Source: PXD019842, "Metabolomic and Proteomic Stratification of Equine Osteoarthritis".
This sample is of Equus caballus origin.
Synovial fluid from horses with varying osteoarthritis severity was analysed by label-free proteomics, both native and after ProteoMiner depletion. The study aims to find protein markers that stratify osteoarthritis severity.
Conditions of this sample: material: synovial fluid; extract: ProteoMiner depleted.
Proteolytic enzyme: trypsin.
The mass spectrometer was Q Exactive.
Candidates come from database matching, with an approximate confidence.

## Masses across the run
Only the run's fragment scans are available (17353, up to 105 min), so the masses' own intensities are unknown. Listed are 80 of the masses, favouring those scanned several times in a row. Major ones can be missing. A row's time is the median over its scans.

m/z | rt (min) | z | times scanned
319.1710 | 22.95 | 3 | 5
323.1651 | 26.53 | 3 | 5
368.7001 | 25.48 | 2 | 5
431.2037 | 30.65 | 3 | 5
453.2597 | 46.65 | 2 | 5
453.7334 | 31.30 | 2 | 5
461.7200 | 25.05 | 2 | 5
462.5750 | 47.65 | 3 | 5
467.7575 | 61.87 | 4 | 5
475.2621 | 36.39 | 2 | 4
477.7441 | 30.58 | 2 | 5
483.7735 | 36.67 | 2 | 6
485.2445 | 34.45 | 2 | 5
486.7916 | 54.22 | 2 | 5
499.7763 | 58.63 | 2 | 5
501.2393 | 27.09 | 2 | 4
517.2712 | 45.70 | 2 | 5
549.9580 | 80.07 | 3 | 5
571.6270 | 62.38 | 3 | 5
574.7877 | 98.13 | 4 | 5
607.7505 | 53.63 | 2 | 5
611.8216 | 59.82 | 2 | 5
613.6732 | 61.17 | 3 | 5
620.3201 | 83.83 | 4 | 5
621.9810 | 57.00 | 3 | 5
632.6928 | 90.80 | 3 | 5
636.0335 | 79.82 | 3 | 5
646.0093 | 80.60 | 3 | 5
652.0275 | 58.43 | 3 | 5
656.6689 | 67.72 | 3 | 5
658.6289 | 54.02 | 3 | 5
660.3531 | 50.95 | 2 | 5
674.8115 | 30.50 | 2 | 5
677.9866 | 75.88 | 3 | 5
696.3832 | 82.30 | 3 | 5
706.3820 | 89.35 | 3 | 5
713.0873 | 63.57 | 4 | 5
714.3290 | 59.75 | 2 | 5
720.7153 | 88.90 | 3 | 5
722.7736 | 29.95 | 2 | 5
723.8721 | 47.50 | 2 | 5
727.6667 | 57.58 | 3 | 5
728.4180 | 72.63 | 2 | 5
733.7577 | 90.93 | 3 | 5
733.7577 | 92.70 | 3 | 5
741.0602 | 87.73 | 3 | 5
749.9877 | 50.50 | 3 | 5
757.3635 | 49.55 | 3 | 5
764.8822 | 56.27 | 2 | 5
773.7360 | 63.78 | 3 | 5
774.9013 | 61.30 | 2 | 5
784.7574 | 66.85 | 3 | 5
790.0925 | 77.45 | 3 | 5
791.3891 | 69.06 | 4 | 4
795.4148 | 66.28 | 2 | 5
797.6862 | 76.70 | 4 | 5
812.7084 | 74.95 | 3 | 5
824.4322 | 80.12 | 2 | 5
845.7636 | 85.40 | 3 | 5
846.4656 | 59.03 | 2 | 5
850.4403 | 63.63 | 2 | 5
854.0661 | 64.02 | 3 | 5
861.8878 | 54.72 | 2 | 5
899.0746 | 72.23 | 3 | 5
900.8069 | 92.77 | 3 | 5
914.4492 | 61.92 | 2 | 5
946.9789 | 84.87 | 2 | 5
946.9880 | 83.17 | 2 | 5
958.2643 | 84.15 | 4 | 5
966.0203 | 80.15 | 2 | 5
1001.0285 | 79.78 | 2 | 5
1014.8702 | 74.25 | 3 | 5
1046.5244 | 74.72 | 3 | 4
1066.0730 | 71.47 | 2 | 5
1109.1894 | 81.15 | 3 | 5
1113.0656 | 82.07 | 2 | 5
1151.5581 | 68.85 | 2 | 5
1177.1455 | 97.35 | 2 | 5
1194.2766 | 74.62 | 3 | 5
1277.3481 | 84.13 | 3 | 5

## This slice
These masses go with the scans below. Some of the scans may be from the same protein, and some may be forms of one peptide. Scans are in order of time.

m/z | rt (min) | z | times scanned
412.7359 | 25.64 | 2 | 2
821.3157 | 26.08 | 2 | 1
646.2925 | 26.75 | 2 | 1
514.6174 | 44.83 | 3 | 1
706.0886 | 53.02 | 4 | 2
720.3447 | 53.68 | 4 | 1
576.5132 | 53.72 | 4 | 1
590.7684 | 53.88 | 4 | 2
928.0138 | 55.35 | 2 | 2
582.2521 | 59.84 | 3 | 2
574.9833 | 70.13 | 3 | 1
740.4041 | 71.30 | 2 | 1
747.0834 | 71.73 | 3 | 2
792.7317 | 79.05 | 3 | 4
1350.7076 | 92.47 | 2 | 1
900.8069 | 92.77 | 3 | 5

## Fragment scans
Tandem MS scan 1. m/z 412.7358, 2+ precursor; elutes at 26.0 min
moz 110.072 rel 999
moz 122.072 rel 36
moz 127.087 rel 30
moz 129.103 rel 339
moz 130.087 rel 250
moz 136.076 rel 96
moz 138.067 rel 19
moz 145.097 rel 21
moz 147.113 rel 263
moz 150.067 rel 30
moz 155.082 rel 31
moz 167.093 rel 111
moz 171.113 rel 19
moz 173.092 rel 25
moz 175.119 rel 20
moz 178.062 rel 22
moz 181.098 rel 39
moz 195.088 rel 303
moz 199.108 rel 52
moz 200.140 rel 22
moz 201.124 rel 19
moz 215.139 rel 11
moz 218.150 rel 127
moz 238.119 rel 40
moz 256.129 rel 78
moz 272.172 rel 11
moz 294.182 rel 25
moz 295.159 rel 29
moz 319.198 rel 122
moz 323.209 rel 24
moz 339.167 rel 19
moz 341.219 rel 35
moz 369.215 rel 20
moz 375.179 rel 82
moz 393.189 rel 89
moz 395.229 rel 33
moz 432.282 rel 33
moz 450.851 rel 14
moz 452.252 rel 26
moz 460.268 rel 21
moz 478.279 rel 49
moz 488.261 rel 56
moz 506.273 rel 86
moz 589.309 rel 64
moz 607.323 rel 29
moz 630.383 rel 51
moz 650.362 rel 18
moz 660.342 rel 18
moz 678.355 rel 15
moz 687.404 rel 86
Likeliest peptide: HGPTITAK (prob. 99%)
From: Protein AMBP (AMBP, A0A5F5PEG5)
What each peak is: [(147.113, "y1 +K"), (218.150, "y2 +A"), (319.198, "y3 +T"), (432.282, "y4 +I"), (630.383, "y6 +PT"), (687.404, "y7 +G"), (195.088, "b2 +HG"), (393.189, "b4 +PT"), (506.273, "b5 +I"), (607.323, "b6 +T"), (678.355, "b7 +A"), (129.103, "y1-H2O"), (130.087, "y1-NH3"), (200.140, "y2-H2O"), (201.124, "y2-NH3"), (375.179, "b4-H2O"), (488.261, "b5-H2O"), (589.309, "b6-H2O"), (295.159, "b6-H2O^2+"), (660.342, "b7-H2O"), (167.093, "a2"), (478.279, "a5"), (650.362, "a7"), (127.087, "internal-GP-CO"), (145.097, "internal-TA-CO"), (155.082, "internal-GP"), (171.113, "internal-PT-CO"), (173.092, "internal-TA"), (181.098, "internal-PT-H2O"), (199.108, "internal-PT"), (215.139, "internal-TI"), (238.119, "internal-GPT-H2O"), (256.129, "internal-GPT"), (369.215, "internal-GPTI"), (110.072, "Imm-H")]

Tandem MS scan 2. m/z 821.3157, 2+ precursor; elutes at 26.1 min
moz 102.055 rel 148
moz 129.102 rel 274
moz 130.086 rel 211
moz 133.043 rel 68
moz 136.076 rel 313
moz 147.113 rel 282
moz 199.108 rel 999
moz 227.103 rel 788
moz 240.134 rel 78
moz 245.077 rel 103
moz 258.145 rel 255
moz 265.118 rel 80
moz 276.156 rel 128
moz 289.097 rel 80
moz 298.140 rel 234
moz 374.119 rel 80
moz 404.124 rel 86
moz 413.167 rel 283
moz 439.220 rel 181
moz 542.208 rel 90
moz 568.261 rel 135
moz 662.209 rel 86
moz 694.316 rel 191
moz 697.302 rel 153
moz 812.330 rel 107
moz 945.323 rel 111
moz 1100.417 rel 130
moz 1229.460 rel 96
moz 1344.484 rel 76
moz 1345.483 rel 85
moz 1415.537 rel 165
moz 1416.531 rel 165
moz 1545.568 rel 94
Likeliest peptide: PEADEC[+57.0215]QDEEYEK (prob. 99%)
From: Complement C3 (C3, A0A9L0RG95)
What each peak is: [(147.113, "y1 +K"), (276.156, "y2 +E"), (439.220, "y3 +Y"), (568.261, "y4 +E"), (697.302, "y5 +E"), (812.330, "y6 +D"), (1100.417, "y8 +C[+57.0215]Q"), (1229.460, "y9 +E"), (1344.484, "y10 +D"), (1415.537, "y11 +A"), (227.103, "b2 +PE"), (298.140, "b3 +A"), (413.167, "b4 +D"), (542.208, "b5 +E"), (945.323, "b8 +C[+57.0215]QD"), (129.102, "y1-H2O"), (130.086, "y1-NH3"), (258.145, "y2-H2O"), (199.108, "a2"), (245.077, "internal-DE"), (289.097, "internal-C[+57.0215]Q"), (374.119, "internal-DEE"), (404.124, "internal-C[+57.0215]QD"), (102.055, "Imm-E"), (133.043, "Imm-C(cam)"), (136.076, "Imm-Y"), (1345.483, "y10 iso1"), (1416.531, "y11 iso1")]

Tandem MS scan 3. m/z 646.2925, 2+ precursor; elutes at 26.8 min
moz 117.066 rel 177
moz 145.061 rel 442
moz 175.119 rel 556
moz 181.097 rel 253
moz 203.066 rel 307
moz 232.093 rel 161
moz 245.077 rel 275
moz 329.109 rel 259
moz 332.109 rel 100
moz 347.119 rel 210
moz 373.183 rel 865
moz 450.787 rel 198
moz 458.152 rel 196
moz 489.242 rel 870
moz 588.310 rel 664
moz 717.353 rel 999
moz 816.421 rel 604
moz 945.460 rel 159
Likeliest peptide: SGSDEVQ[+0.9840]VGQER (prob. 99%)
From: Complement C3 (C3, A0A9L0RG95)
What each peak is: [(175.119, "y1 +R"), (489.242, "y4 +GQE"), (588.310, "y5 +V"), (717.353, "y6 +Q[+0.9840]"), (816.421, "y7 +V"), (945.460, "y8 +E"), (145.061, "b2 +SG"), (232.093, "b3 +S"), (347.119, "b4 +D"), (329.109, "b4-H2O"), (458.152, "b5-H2O"), (117.066, "a2"), (203.066, "internal-SD"), (245.077, "internal-DE"), (332.109, "internal-SDE")]

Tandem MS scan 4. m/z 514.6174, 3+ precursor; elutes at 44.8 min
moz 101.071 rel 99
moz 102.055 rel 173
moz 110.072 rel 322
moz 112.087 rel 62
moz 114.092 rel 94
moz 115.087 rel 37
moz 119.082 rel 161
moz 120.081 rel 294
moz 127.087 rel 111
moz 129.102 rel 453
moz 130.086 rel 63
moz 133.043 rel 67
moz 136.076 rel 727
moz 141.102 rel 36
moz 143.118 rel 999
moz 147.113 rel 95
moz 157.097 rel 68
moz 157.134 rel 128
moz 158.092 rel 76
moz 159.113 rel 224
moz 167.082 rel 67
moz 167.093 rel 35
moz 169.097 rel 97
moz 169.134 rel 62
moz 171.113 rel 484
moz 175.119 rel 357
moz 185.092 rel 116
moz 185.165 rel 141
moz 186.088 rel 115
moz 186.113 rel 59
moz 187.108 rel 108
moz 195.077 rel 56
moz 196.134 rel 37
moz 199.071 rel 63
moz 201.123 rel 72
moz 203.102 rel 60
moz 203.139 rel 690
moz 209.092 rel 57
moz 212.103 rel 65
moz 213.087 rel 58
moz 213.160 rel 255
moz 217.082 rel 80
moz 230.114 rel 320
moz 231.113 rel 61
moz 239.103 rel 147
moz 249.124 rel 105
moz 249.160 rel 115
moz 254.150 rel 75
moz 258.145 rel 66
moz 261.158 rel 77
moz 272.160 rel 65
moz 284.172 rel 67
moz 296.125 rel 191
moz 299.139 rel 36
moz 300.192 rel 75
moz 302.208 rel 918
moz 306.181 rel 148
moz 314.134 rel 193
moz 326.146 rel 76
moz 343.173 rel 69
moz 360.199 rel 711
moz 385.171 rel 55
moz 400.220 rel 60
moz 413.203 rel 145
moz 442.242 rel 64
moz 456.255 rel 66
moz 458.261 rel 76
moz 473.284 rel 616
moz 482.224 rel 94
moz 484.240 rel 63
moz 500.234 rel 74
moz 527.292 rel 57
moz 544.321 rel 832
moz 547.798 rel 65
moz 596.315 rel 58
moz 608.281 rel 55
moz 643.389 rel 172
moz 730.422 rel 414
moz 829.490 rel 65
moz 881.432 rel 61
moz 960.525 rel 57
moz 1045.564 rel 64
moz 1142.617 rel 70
Likeliest peptide: AVTQPSEVSVALGQR (prob. 99%)
From: Immmunoglobulin lambda light chain variable region (IGL, A0A0A1E435)
What each peak is: [(175.119, "y1 +R"), (360.199, "y3 +GQ"), (473.284, "y4 +L"), (544.321, "y5 +A"), (643.389, "y6 +V"), (730.422, "y7 +S"), (829.490, "y8 +V"), (1045.564, "y10 +SE"), (1142.617, "y11 +P"), (171.113, "b2 +AV"), (272.160, "b3 +T"), (400.220, "b4 +Q"), (158.092, "y1-NH3"), (343.173, "y3-NH3"), (456.255, "y4-NH3"), (527.292, "y5-NH3"), (254.150, "b3-H2O"), (881.432, "b9-H2O"), (143.118, "a2"), (258.145, "internal-SVA"), (296.125, "internal-PSE-H2O"), (314.134, "internal-PSE"), (413.203, "internal-PSEV"), (500.234, "internal-PSEVS"), (101.071, "Imm-Q"), (102.055, "Imm-E"), (112.087, "Imm-R-NH3")]

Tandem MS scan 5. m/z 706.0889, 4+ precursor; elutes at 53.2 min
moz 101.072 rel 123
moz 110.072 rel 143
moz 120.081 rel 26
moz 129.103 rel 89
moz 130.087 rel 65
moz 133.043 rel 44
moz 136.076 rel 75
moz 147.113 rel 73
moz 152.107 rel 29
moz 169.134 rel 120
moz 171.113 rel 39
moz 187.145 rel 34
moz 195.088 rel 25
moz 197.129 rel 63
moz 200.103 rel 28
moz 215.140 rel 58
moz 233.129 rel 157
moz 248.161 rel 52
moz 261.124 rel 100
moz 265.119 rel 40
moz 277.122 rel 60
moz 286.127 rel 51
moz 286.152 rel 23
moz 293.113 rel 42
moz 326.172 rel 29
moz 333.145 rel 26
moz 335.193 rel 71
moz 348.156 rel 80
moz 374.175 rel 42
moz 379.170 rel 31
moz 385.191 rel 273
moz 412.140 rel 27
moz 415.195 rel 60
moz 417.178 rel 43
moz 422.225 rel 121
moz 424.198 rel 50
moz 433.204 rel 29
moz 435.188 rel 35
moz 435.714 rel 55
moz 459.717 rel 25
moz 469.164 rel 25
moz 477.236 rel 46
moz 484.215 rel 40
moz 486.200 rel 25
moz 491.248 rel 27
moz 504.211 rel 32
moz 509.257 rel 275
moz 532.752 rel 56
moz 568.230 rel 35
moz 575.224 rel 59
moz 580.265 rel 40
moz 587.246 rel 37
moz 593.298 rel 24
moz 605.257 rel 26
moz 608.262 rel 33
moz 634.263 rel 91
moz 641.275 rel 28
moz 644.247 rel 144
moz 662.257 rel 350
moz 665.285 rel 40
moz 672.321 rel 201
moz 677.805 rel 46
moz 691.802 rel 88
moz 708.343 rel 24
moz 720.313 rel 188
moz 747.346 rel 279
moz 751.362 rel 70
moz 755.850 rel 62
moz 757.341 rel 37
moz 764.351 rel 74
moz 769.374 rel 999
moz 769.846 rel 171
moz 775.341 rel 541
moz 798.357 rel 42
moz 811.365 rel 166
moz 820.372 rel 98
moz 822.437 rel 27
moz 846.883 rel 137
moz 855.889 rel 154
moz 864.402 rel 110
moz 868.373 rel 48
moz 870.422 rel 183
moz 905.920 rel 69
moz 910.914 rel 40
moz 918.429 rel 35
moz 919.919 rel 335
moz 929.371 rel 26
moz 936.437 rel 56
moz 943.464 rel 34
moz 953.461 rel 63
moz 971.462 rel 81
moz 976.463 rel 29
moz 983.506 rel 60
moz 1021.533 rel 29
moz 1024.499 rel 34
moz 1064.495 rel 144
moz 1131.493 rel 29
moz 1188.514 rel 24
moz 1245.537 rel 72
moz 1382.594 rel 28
Likeliest peptide: REEC[+57.0215]SIPVC[+57.0215]GGHGVTAQLTPYSSSTK (prob. 99%)
From: Prothrombin (F2, F7BFJ1)
What each peak is: [(147.113, "y1 +K"), (248.161, "y2 +T"), (335.193, "y3 +S"), (422.225, "y4 +S"), (509.257, "y5 +S"), (672.321, "y6 +Y"), (769.374, "y7 +P"), (385.191, "y7^2+"), (870.422, "y8 +T"), (435.714, "y8^2+"), (983.506, "y9 +L"), (286.152, "b2 +RE"), (415.195, "b3 +E"), (575.224, "b4 +C[+57.0215]"), (662.257, "b5 +S"), (775.341, "b6 +I"), (971.462, "b8 +PV"), (1131.493, "b9 +C[+57.0215]"), (1188.514, "b10 +G"), (1245.537, "b11 +G"), (1382.594, "b12 +H"), (691.802, "b12^2+"), (720.313, "b13^2+ +G"), (769.846, "b14^2+ +V"), (820.372, "b15^2+ +T"), (855.889, "b16^2+ +A"), (919.919, "b17^2+ +Q"), (976.463, "b18^2+ +L"), (129.103, "y1-H2O"), (130.087, "y1-NH3"), (491.248, "y5-H2O"), (751.362, "y7-H2O"), (644.247, "b5-H2O"), (379.170, "b6-H2O^2+"), (953.461, "b8-H2O"), (811.365, "b15-H2O^2+"), (846.883, "b16-H2O^2+"), (910.914, "b17-H2O^2+"), (634.263, "a5"), (747.346, "a6"), (943.464, "a8"), (169.134, "internal-PV-CO"), (187.145, "internal-LT-CO"), (195.088, "internal-GH"), (197.129, "internal-PV"), (200.103, "internal-AQ"), (215.140, "internal-LT"), (233.129, "internal-PY-CO"), (261.124, "internal-PY"), (348.156, "internal-PYS"), (412.140, "internal-C[+57.0215]GGH"), (435.188, "internal-PYSS"), (608.262, "internal-PVC[+57.0215]GGH"), (101.072, "Imm-Q"), (110.072, "Imm-H"), (133.043, "Imm-C(cam)"), (136.076, "Imm-Y")]

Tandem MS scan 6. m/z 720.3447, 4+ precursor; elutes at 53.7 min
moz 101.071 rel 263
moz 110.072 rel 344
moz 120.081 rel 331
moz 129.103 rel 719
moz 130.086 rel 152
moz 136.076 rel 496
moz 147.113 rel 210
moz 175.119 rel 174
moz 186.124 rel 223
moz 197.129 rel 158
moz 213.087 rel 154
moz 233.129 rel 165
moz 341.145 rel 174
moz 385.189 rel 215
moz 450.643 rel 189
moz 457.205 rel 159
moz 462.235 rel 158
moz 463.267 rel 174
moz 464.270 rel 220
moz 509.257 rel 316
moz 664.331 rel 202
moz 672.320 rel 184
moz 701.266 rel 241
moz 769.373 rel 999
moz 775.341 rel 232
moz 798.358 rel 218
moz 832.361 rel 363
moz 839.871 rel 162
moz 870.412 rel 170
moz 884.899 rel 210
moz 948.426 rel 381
Likeliest peptide: [+57.0215]-REEC[+57.0215]SIPVC[+57.0215]GGHGVTAQLTPYSSSTK (prob. 30%)
From: Prothrombin (F2, F7BFJ1), if the peptide is right
What each peak is: [(147.113, "y1 +K"), (509.257, "y5"), (672.320, "y6 +Y"), (769.373, "y7 +P"), (385.189, "y7^2+"), (870.412, "y8 +T"), (832.361, "b6"), (798.358, "b14^2+"), (948.426, "b17^2+ +TAQ"), (129.103, "y1-H2O"), (130.086, "y1-NH3"), (701.266, "b5-H2O"), (839.871, "b15-H2O^2+"), (197.129, "internal-PV"), (101.071, "Imm-Q"), (110.072, "Imm-H"), (136.076, "Imm-Y")]

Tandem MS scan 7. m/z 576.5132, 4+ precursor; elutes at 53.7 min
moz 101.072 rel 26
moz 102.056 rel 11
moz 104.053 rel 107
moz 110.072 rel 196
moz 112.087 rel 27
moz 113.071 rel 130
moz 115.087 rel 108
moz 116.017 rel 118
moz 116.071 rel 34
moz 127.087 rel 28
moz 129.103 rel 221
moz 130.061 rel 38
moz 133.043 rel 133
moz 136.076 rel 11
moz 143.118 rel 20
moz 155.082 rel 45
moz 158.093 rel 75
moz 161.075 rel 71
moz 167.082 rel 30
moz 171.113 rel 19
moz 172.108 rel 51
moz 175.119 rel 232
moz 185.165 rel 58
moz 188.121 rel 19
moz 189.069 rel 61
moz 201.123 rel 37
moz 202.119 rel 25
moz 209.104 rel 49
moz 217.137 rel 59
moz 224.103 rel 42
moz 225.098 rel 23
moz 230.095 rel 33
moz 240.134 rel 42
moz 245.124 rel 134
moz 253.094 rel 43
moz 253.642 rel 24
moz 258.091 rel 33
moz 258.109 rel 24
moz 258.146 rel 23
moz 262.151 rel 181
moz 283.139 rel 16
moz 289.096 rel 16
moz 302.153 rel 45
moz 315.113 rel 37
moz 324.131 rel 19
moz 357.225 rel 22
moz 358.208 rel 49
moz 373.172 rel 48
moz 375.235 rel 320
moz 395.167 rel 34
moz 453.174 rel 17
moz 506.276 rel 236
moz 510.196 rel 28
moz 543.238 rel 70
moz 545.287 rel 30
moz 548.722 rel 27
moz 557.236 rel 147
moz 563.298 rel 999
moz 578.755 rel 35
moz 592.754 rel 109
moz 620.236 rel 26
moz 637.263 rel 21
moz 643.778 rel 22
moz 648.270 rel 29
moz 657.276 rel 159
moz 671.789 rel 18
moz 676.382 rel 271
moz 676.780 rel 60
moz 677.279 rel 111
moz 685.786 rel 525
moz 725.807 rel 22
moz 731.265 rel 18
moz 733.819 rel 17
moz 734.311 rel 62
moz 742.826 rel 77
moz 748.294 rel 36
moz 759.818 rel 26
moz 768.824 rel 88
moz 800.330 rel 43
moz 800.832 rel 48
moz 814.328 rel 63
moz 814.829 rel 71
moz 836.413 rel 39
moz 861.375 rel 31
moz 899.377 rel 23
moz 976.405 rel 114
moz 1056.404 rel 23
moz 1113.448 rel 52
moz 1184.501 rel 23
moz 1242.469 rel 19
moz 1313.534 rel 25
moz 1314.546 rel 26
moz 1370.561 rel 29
Likeliest peptide: KEDSC[+57.0215]QLDHAEGPC[+57.0215]LGMISR (prob. 99%)
From: Protein AMBP (AMBP, A0A5F5PEG5)
What each peak is: [(175.119, "y1 +R"), (262.151, "y2 +S"), (375.235, "y3 +I"), (188.121, "y3^2+"), (506.276, "y4 +M"), (253.642, "y4^2+"), (563.298, "y5 +G"), (676.382, "y6 +L"), (836.413, "y7 +C[+57.0215]"), (258.146, "b2 +KE"), (373.172, "b3 +D"), (620.236, "b5 +SC[+57.0215]"), (748.294, "b6 +Q"), (861.375, "b7 +L"), (976.405, "b8 +D"), (557.236, "b9^2+ +H"), (1184.501, "b10 +A"), (592.754, "b10^2+"), (1313.534, "b11 +E"), (657.276, "b11^2+"), (1370.561, "b12 +G"), (685.786, "b12^2+"), (734.311, "b13^2+ +P"), (814.328, "b14^2+ +C[+57.0215]"), (899.377, "b16^2+ +LG"), (158.093, "y1-NH3"), (245.124, "y2-NH3"), (357.225, "y3-H2O"), (358.208, "y3-NH3"), (545.287, "y5-H2O"), (240.134, "b2-H2O"), (731.265, "b6-NH3"), (548.722, "b9-NH3^2+"), (648.270, "b11-H2O^2+"), (676.780, "b12-H2O^2+"), (677.279, "b12-NH3^2+"), (725.807, "b13-NH3^2+"), (127.087, "internal-GP-CO"), (143.118, "internal-LG-CO"), (155.082, "internal-GP"), (161.075, "internal-GM-CO"), (171.113, "internal-LG"), (189.069, "internal-GM"), (201.123, "internal-IS"), (209.104, "internal-HA"), (225.098, "internal-DH-CO"), (230.095, "internal-PC[+57.0215]-CO"), (253.094, "internal-DH"), (258.091, "internal-PC[+57.0215]"), (258.109, "internal-AEG"), (289.096, "internal-C[+57.0215]Q"), (302.153, "internal-LGM"), (315.113, "internal-GPC[+57.0215]"), (324.131, "internal-DHA"), (395.167, "internal-HAEG"), (453.174, "internal-DHAE"), (101.072, "Imm-Q"), (102.056, "Imm-E"), (104.053, "Imm-M"), (110.072, "Imm-H"), (112.087, "Imm-R-NH3"), (133.043, "Imm-C(cam)"), (814.829, "b14^2+ iso1"), (1314.546, "b11 iso1")]

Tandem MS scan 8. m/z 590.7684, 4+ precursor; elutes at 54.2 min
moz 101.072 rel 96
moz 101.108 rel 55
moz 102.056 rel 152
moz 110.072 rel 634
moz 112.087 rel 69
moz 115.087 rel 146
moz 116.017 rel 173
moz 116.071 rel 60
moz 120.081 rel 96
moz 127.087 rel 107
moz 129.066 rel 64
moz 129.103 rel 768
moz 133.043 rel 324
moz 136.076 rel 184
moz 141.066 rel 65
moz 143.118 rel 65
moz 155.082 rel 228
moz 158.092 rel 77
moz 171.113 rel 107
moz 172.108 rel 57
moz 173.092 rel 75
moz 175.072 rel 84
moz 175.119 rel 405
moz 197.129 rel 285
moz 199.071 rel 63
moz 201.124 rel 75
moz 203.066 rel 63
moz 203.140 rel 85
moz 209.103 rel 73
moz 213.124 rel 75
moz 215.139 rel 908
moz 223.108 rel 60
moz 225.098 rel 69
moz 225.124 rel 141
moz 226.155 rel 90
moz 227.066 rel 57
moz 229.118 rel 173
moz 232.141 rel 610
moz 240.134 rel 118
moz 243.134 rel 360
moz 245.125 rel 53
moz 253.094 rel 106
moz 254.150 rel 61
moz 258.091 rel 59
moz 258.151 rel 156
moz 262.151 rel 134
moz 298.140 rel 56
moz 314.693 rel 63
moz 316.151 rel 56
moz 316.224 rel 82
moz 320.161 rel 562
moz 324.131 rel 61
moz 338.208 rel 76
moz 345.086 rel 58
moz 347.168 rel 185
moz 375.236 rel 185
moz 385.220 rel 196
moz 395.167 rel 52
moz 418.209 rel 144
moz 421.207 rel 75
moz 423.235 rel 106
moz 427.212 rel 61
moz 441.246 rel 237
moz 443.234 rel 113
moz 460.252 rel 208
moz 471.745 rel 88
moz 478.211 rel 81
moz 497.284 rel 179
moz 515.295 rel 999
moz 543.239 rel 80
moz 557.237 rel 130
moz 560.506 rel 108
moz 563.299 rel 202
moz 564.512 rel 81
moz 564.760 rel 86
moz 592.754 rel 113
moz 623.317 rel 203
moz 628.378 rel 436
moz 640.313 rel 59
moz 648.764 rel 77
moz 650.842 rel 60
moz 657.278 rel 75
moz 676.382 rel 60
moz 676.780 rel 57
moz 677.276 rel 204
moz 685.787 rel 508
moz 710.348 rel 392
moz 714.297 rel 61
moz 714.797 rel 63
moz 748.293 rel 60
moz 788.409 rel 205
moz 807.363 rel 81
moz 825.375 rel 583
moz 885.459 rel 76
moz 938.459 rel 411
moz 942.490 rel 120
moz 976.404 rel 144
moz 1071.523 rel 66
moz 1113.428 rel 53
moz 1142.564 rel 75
Likeliest peptide: no confident match

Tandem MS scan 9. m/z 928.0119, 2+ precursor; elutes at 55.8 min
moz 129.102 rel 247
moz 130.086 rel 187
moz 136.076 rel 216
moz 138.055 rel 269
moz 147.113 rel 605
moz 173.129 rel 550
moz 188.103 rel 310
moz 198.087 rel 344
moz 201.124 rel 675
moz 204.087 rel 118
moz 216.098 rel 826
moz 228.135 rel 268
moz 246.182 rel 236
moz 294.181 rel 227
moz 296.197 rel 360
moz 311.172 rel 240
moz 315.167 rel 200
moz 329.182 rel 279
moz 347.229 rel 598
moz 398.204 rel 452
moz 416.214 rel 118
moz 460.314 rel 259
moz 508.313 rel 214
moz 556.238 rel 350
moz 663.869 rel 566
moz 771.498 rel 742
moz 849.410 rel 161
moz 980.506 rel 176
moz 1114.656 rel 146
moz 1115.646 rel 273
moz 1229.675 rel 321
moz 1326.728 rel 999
Likeliest peptide: LSINTPN[+0.9840]SQQPLTITVK (prob. 65%); or LSINTPNSQQ[+0.9840]PLTITVK (prob. 20%); or LSINTPNSQ[+0.9840]QPLTITVK (prob. 15%)
From: Complement C3 (C3, A0A9L0RG95)
What each peak is for the first candidate: [(147.113, "y1 +K"), (246.182, "y2 +V"), (347.229, "y3 +T"), (460.314, "y4 +I"), (771.498, "y7 +PLT"), (1114.656, "y10 +SQQ"), (1229.675, "y11 +N[+0.9840]"), (1326.728, "y12 +P"), (663.869, "y12^2+"), (201.124, "b2 +LS"), (129.102, "y1-H2O"), (130.086, "y1-NH3"), (296.197, "b3-H2O"), (173.129, "a2"), (188.103, "internal-NT-CO"), (198.087, "internal-NT-H2O"), (216.098, "internal-NT"), (228.135, "internal-IN"), (311.172, "internal-INT-H2O"), (315.167, "internal-SIN"), (329.182, "internal-INT"), (416.214, "internal-SINT"), (556.238, "internal-PN[+0.9840]SQQ")]

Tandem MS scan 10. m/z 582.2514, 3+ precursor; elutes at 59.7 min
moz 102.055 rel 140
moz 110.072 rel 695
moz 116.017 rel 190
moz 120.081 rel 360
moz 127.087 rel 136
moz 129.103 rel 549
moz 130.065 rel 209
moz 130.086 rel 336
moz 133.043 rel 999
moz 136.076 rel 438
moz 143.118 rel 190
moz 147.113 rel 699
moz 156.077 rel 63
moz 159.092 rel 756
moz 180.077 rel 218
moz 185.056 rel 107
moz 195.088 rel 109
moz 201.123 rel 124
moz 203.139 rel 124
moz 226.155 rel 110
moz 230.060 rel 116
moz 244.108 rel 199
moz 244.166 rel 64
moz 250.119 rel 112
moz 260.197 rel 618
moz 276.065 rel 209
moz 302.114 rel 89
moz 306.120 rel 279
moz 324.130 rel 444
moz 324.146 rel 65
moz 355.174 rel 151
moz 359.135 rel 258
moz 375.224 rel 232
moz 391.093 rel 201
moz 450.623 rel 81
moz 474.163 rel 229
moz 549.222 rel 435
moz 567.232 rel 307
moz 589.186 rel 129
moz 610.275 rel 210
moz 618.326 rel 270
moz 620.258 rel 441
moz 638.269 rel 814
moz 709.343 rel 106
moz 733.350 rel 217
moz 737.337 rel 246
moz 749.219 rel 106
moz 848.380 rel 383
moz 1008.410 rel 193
Likeliest peptide: EGHWGAVC[+57.0215]DDGWDIK (prob. 99%)
From: CD5 molecule like (CD5L, A0A9L0TP99)
What each peak is: [(147.113, "y1 +K"), (260.197, "y2 +I"), (375.224, "y3 +D"), (618.326, "y5 +GW"), (733.350, "y6 +D"), (848.380, "y7 +D"), (1008.410, "y8 +C[+57.0215]"), (324.130, "b3 +EGH"), (567.232, "b5 +WG"), (638.269, "b6 +A"), (737.337, "b7 +V"), (129.103, "y1-H2O"), (130.086, "y1-NH3"), (306.120, "b3-H2O"), (549.222, "b5-H2O"), (620.258, "b6-H2O"), (102.055, "a1"), (610.275, "a6"), (709.343, "a7"), (195.088, "internal-GH"), (244.108, "internal-WG"), (276.065, "internal-C[+57.0215]D"), (302.114, "internal-WD"), (324.146, "internal-HW"), (359.135, "internal-DGW"), (391.093, "internal-C[+57.0215]DD"), (474.163, "internal-DDGW"), (110.072, "Imm-H"), (133.043, "Imm-C(cam)"), (159.092, "Imm-W")]

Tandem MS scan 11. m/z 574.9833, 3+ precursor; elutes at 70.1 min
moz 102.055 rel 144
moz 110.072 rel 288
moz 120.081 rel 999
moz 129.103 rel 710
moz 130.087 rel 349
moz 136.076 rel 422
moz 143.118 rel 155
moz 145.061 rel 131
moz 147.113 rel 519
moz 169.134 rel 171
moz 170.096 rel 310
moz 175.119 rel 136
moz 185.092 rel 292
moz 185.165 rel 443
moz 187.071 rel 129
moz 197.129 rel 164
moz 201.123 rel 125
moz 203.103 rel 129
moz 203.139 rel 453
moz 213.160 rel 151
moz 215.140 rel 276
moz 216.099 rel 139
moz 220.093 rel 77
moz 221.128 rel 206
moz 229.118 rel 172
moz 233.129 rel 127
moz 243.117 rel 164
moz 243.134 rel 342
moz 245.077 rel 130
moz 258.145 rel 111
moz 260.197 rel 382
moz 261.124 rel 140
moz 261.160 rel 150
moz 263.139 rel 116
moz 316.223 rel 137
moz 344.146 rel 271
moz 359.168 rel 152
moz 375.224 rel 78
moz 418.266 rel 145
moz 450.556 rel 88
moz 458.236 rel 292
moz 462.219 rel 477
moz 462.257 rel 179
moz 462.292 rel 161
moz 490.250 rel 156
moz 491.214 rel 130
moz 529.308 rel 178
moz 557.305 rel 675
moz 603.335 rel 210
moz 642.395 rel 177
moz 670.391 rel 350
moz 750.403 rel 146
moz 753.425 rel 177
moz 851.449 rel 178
Likeliest peptide: SRDVVLTTTFLDDIK (prob. 99%)
From: Complement component C9 (C9, P48770)
What each peak is: [(147.113, "y1 +K"), (260.197, "y2 +I"), (375.224, "y3 +D"), (490.250, "y4 +D"), (603.335, "y5 +L"), (750.403, "y6 +F"), (851.449, "y7 +T"), (359.168, "b3 +SRD"), (458.236, "b4 +V"), (557.305, "b5 +V"), (670.391, "b6 +L"), (129.103, "y1-H2O"), (130.087, "y1-NH3"), (753.425, "b7-H2O"), (529.308, "a5"), (642.395, "a6"), (344.146, "internal-LDD"), (491.214, "internal-FLDD"), (120.081, "Imm-F")]

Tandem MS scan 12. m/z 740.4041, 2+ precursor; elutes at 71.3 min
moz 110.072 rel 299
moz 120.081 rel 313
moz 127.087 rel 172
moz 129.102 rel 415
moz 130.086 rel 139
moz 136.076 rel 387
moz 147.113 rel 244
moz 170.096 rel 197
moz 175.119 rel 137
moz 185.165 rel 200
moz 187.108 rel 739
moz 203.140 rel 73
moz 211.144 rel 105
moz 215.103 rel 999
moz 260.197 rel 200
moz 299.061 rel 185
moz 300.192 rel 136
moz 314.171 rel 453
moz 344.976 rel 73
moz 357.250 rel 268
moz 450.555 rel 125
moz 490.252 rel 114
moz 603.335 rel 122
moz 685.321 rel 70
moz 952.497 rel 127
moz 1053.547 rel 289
Relative to scan 11, this peptide measures about 243.13 Da lighter. Recurring here: that scan's y1, y2, y4 and y5. Moved by the same mass: scan 11's b4 to 215.103 (b2 here), b5 to 314.171 (b3 here).
Likeliest peptide: DVVLTTTFLDDIK (prob. 99%)
From: Complement component C9 (C9, P48770)
What each peak is: [(147.113, "y1 +K"), (260.197, "y2 +I"), (490.252, "y4 +DD"), (603.335, "y5 +L"), (952.497, "y8 +TTF"), (1053.547, "y9 +T"), (215.103, "b2 +DV"), (314.171, "b3 +V"), (129.102, "y1-H2O"), (130.086, "y1-NH3"), (187.108, "a2"), (120.081, "Imm-F")]

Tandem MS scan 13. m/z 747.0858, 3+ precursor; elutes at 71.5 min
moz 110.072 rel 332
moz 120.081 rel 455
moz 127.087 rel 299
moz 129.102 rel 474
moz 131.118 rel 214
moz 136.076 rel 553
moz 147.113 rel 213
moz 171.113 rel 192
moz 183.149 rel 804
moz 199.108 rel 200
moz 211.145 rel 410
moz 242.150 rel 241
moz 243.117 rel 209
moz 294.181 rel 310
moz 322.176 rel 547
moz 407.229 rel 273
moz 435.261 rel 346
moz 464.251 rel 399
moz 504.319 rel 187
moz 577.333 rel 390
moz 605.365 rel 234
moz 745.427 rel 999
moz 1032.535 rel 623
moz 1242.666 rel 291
Likeliest peptide: LQGGLSQLSLPLSAEPALGPYK (prob. 90%)
From: Pregnancy zone protein (LOC100061763, F6REX3)
What each peak is: [(147.113, "y1 +K"), (407.229, "y3 +PY"), (464.251, "y4 +G"), (577.333, "y5 +L"), (745.427, "y7 +PA"), (1032.535, "y10 +SAE"), (1242.666, "y12 +PL"), (242.150, "b2 +LQ"), (129.102, "y1-H2O"), (171.113, "internal-GL"), (183.149, "internal-LP-CO"), (211.145, "internal-LP"), (136.076, "Imm-Y")]

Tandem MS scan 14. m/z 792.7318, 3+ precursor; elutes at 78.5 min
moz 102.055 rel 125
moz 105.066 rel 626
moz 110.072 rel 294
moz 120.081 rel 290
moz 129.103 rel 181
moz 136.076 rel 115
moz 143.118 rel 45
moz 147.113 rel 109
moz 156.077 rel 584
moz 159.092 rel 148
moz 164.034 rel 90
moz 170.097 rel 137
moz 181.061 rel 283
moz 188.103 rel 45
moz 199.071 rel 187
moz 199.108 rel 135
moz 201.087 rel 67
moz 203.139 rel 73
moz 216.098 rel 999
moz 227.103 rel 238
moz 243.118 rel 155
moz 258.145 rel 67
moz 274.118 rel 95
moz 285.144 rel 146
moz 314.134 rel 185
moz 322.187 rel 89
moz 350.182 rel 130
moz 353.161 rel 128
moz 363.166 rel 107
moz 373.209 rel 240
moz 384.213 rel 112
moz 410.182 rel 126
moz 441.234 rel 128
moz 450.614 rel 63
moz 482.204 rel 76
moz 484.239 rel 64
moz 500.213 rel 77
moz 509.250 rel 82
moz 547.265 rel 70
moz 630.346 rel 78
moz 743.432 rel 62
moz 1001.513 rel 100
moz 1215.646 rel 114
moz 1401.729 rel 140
Likeliest peptide: SQFPESWLWTIEELKEPEK (prob. 99%)
From: Complement C3 (C3, A0A9L0RG95)
What each peak is: [(147.113, "y1 +K"), (373.209, "y3 +PE"), (630.346, "y5 +KE"), (743.432, "y6 +L"), (1001.513, "y8 +EE"), (1215.646, "y10 +TI"), (1401.729, "y11 +W"), (216.098, "b2 +SQ"), (363.166, "b3 +F"), (129.103, "y1-H2O"), (258.145, "y2-H2O"), (484.239, "y4-H2O"), (243.118, "y4-NH3^2+"), (199.071, "b2-NH3"), (188.103, "a2"), (314.134, "internal-PES"), (500.213, "internal-PESW"), (102.055, "Imm-E"), (120.081, "Imm-F"), (159.092, "Imm-W")]

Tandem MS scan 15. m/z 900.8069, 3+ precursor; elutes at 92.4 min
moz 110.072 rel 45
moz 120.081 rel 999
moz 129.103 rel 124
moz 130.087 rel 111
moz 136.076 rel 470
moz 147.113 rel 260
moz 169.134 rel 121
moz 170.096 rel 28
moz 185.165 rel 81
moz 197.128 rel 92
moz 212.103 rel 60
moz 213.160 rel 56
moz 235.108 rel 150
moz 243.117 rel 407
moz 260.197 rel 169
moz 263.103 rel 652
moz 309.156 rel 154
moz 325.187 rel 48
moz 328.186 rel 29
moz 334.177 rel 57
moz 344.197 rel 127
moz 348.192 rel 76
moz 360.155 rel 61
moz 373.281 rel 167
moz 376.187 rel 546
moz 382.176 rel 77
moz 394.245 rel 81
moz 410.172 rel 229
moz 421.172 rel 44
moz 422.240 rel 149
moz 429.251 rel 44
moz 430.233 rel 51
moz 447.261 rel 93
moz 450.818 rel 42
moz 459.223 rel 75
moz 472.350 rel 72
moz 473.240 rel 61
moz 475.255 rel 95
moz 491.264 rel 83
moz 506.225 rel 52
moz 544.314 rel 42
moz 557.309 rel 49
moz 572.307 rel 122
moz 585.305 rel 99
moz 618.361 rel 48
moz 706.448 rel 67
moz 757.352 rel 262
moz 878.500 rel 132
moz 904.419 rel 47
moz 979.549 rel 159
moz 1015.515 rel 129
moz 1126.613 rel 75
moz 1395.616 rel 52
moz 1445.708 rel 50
Likeliest peptide: FDLVPVPPNLYGDFFTGDAYVILK (prob. 99%)
From: Gelsolin (GSN, Q28372)
What each peak is: [(147.113, "y1 +K"), (260.197, "y2 +L"), (373.281, "y3 +I"), (472.350, "y4 +V"), (706.448, "y6 +AY"), (878.500, "y8 +GD"), (979.549, "y9 +T"), (1126.613, "y10 +F"), (1015.515, "y18^2+"), (263.103, "b2 +FD"), (376.187, "b3 +L"), (475.255, "b4 +V"), (572.307, "b5 +P"), (129.103, "y1-H2O"), (130.087, "y1-NH3"), (235.108, "a2"), (348.192, "a3"), (447.261, "a4"), (544.314, "a5"), (169.134, "internal-VP-CO"), (185.165, "internal-LV-CO"), (197.128, "internal-VP"), (212.103, "internal-PN"), (213.160, "internal-LV"), (309.156, "internal-PPN"), (325.187, "internal-PNL"), (328.186, "internal-DLV"), (334.177, "internal-LYG"), (410.172, "internal-DFF"), (421.172, "internal-FTGD"), (422.240, "internal-PPNL"), (585.305, "internal-PPNLY"), (618.361, "internal-PVPPNL"), (120.081, "Imm-F"), (136.076, "Imm-Y")]

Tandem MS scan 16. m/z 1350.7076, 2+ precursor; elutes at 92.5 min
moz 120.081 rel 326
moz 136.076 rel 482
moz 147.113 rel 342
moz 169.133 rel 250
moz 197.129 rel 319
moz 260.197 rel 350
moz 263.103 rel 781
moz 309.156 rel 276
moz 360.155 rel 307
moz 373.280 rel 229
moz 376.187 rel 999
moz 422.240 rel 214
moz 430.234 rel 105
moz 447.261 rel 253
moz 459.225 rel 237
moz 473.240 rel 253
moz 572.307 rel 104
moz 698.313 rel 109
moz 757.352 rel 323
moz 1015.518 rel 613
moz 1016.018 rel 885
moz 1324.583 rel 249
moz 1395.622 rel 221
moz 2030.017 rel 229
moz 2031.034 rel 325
Same neutral mass as scan 15, in a different charge state and at about the same time. Recurring here: that scan's b2, b3, b5, y1, y2, y3 and y18^2+.
Likeliest peptide: FDLVPVPPNLYGDFFTGDAYVILK (prob. 90%)
From: Gelsolin (GSN, Q28372)
What each peak is: [(147.113, "y1 +K"), (260.197, "y2 +L"), (373.280, "y3 +I"), (2030.017, "y18"), (1015.518, "y18^2+"), (263.103, "b2 +FD"), (376.187, "b3 +L"), (572.307, "b5 +VP"), (169.133, "internal-VP-CO"), (197.129, "internal-VP"), (309.156, "internal-PPN"), (422.240, "internal-PPNL"), (447.261, "internal-AYVI"), (120.081, "Imm-F"), (136.076, "Imm-Y"), (1016.018, "y18^2+ iso1"), (2031.034, "y18 iso1")]

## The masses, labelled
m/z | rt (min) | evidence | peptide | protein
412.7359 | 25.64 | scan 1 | HGPTITAK | AMBP
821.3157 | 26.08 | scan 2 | PEADEC[+57.0215]QDEEYEK | Complement C3 (A0A9L0RG95)
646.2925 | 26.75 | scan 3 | SGSDEVQ[+0.9840]VGQER | Complement C3 (A0A9L0RG95)
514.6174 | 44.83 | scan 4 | AVTQPSEVSVALGQR | IGL
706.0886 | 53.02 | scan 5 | REEC[+57.0215]SIPVC[+57.0215]GGHGVTAQLTPYSSSTK | Prothrombin (F7BFJ1)
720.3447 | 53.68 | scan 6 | [+57.0215]-REEC[+57.0215]SIPVC[+57.0215]GGHGVTAQLTPYSSSTK (only a guess) | Prothrombin (F7BFJ1), if the peptide is right
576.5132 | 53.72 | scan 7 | KEDSC[+57.0215]QLDHAEGPC[+57.0215]LGMISR | AMBP
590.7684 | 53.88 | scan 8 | unlabelled | -
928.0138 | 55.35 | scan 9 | LSINTPN[+0.9840]SQQPLTITVK (site uncertain) | Complement C3 (A0A9L0RG95)
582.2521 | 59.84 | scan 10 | EGHWGAVC[+57.0215]DDGWDIK | CD5L
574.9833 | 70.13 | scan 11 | SRDVVLTTTFLDDIK | C9
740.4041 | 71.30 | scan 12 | DVVLTTTFLDDIK | C9
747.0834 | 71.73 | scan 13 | LQGGLSQLSLPLSAEPALGPYK | Pregnancy zone protein (F6REX3)
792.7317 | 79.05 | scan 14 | SQFPESWLWTIEELKEPEK | Complement C3 (A0A9L0RG95)
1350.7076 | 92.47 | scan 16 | FDLVPVPPNLYGDFFTGDAYVILK | GSN
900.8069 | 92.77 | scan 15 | FDLVPVPPNLYGDFFTGDAYVILK | GSN

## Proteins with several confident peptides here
- Scans 1 and 7: 2 peptides of Protein AMBP (AMBP, A0A5F5PEG5). These scans cover residues 142-149 and 227-246 of its 352 residues.
- Scans 2, 3, 9 and 14: 4 peptides of Complement C3 (C3, A0A9L0RG95). These scans cover residues 481-497, 838-856, 1644-1655 and 1705-1717 of its 1736 residues.
- Scans 11 and 12: 2 peptides of Complement component C9 (C9, P48770). These scans cover residues 310-324 of its 547 residues.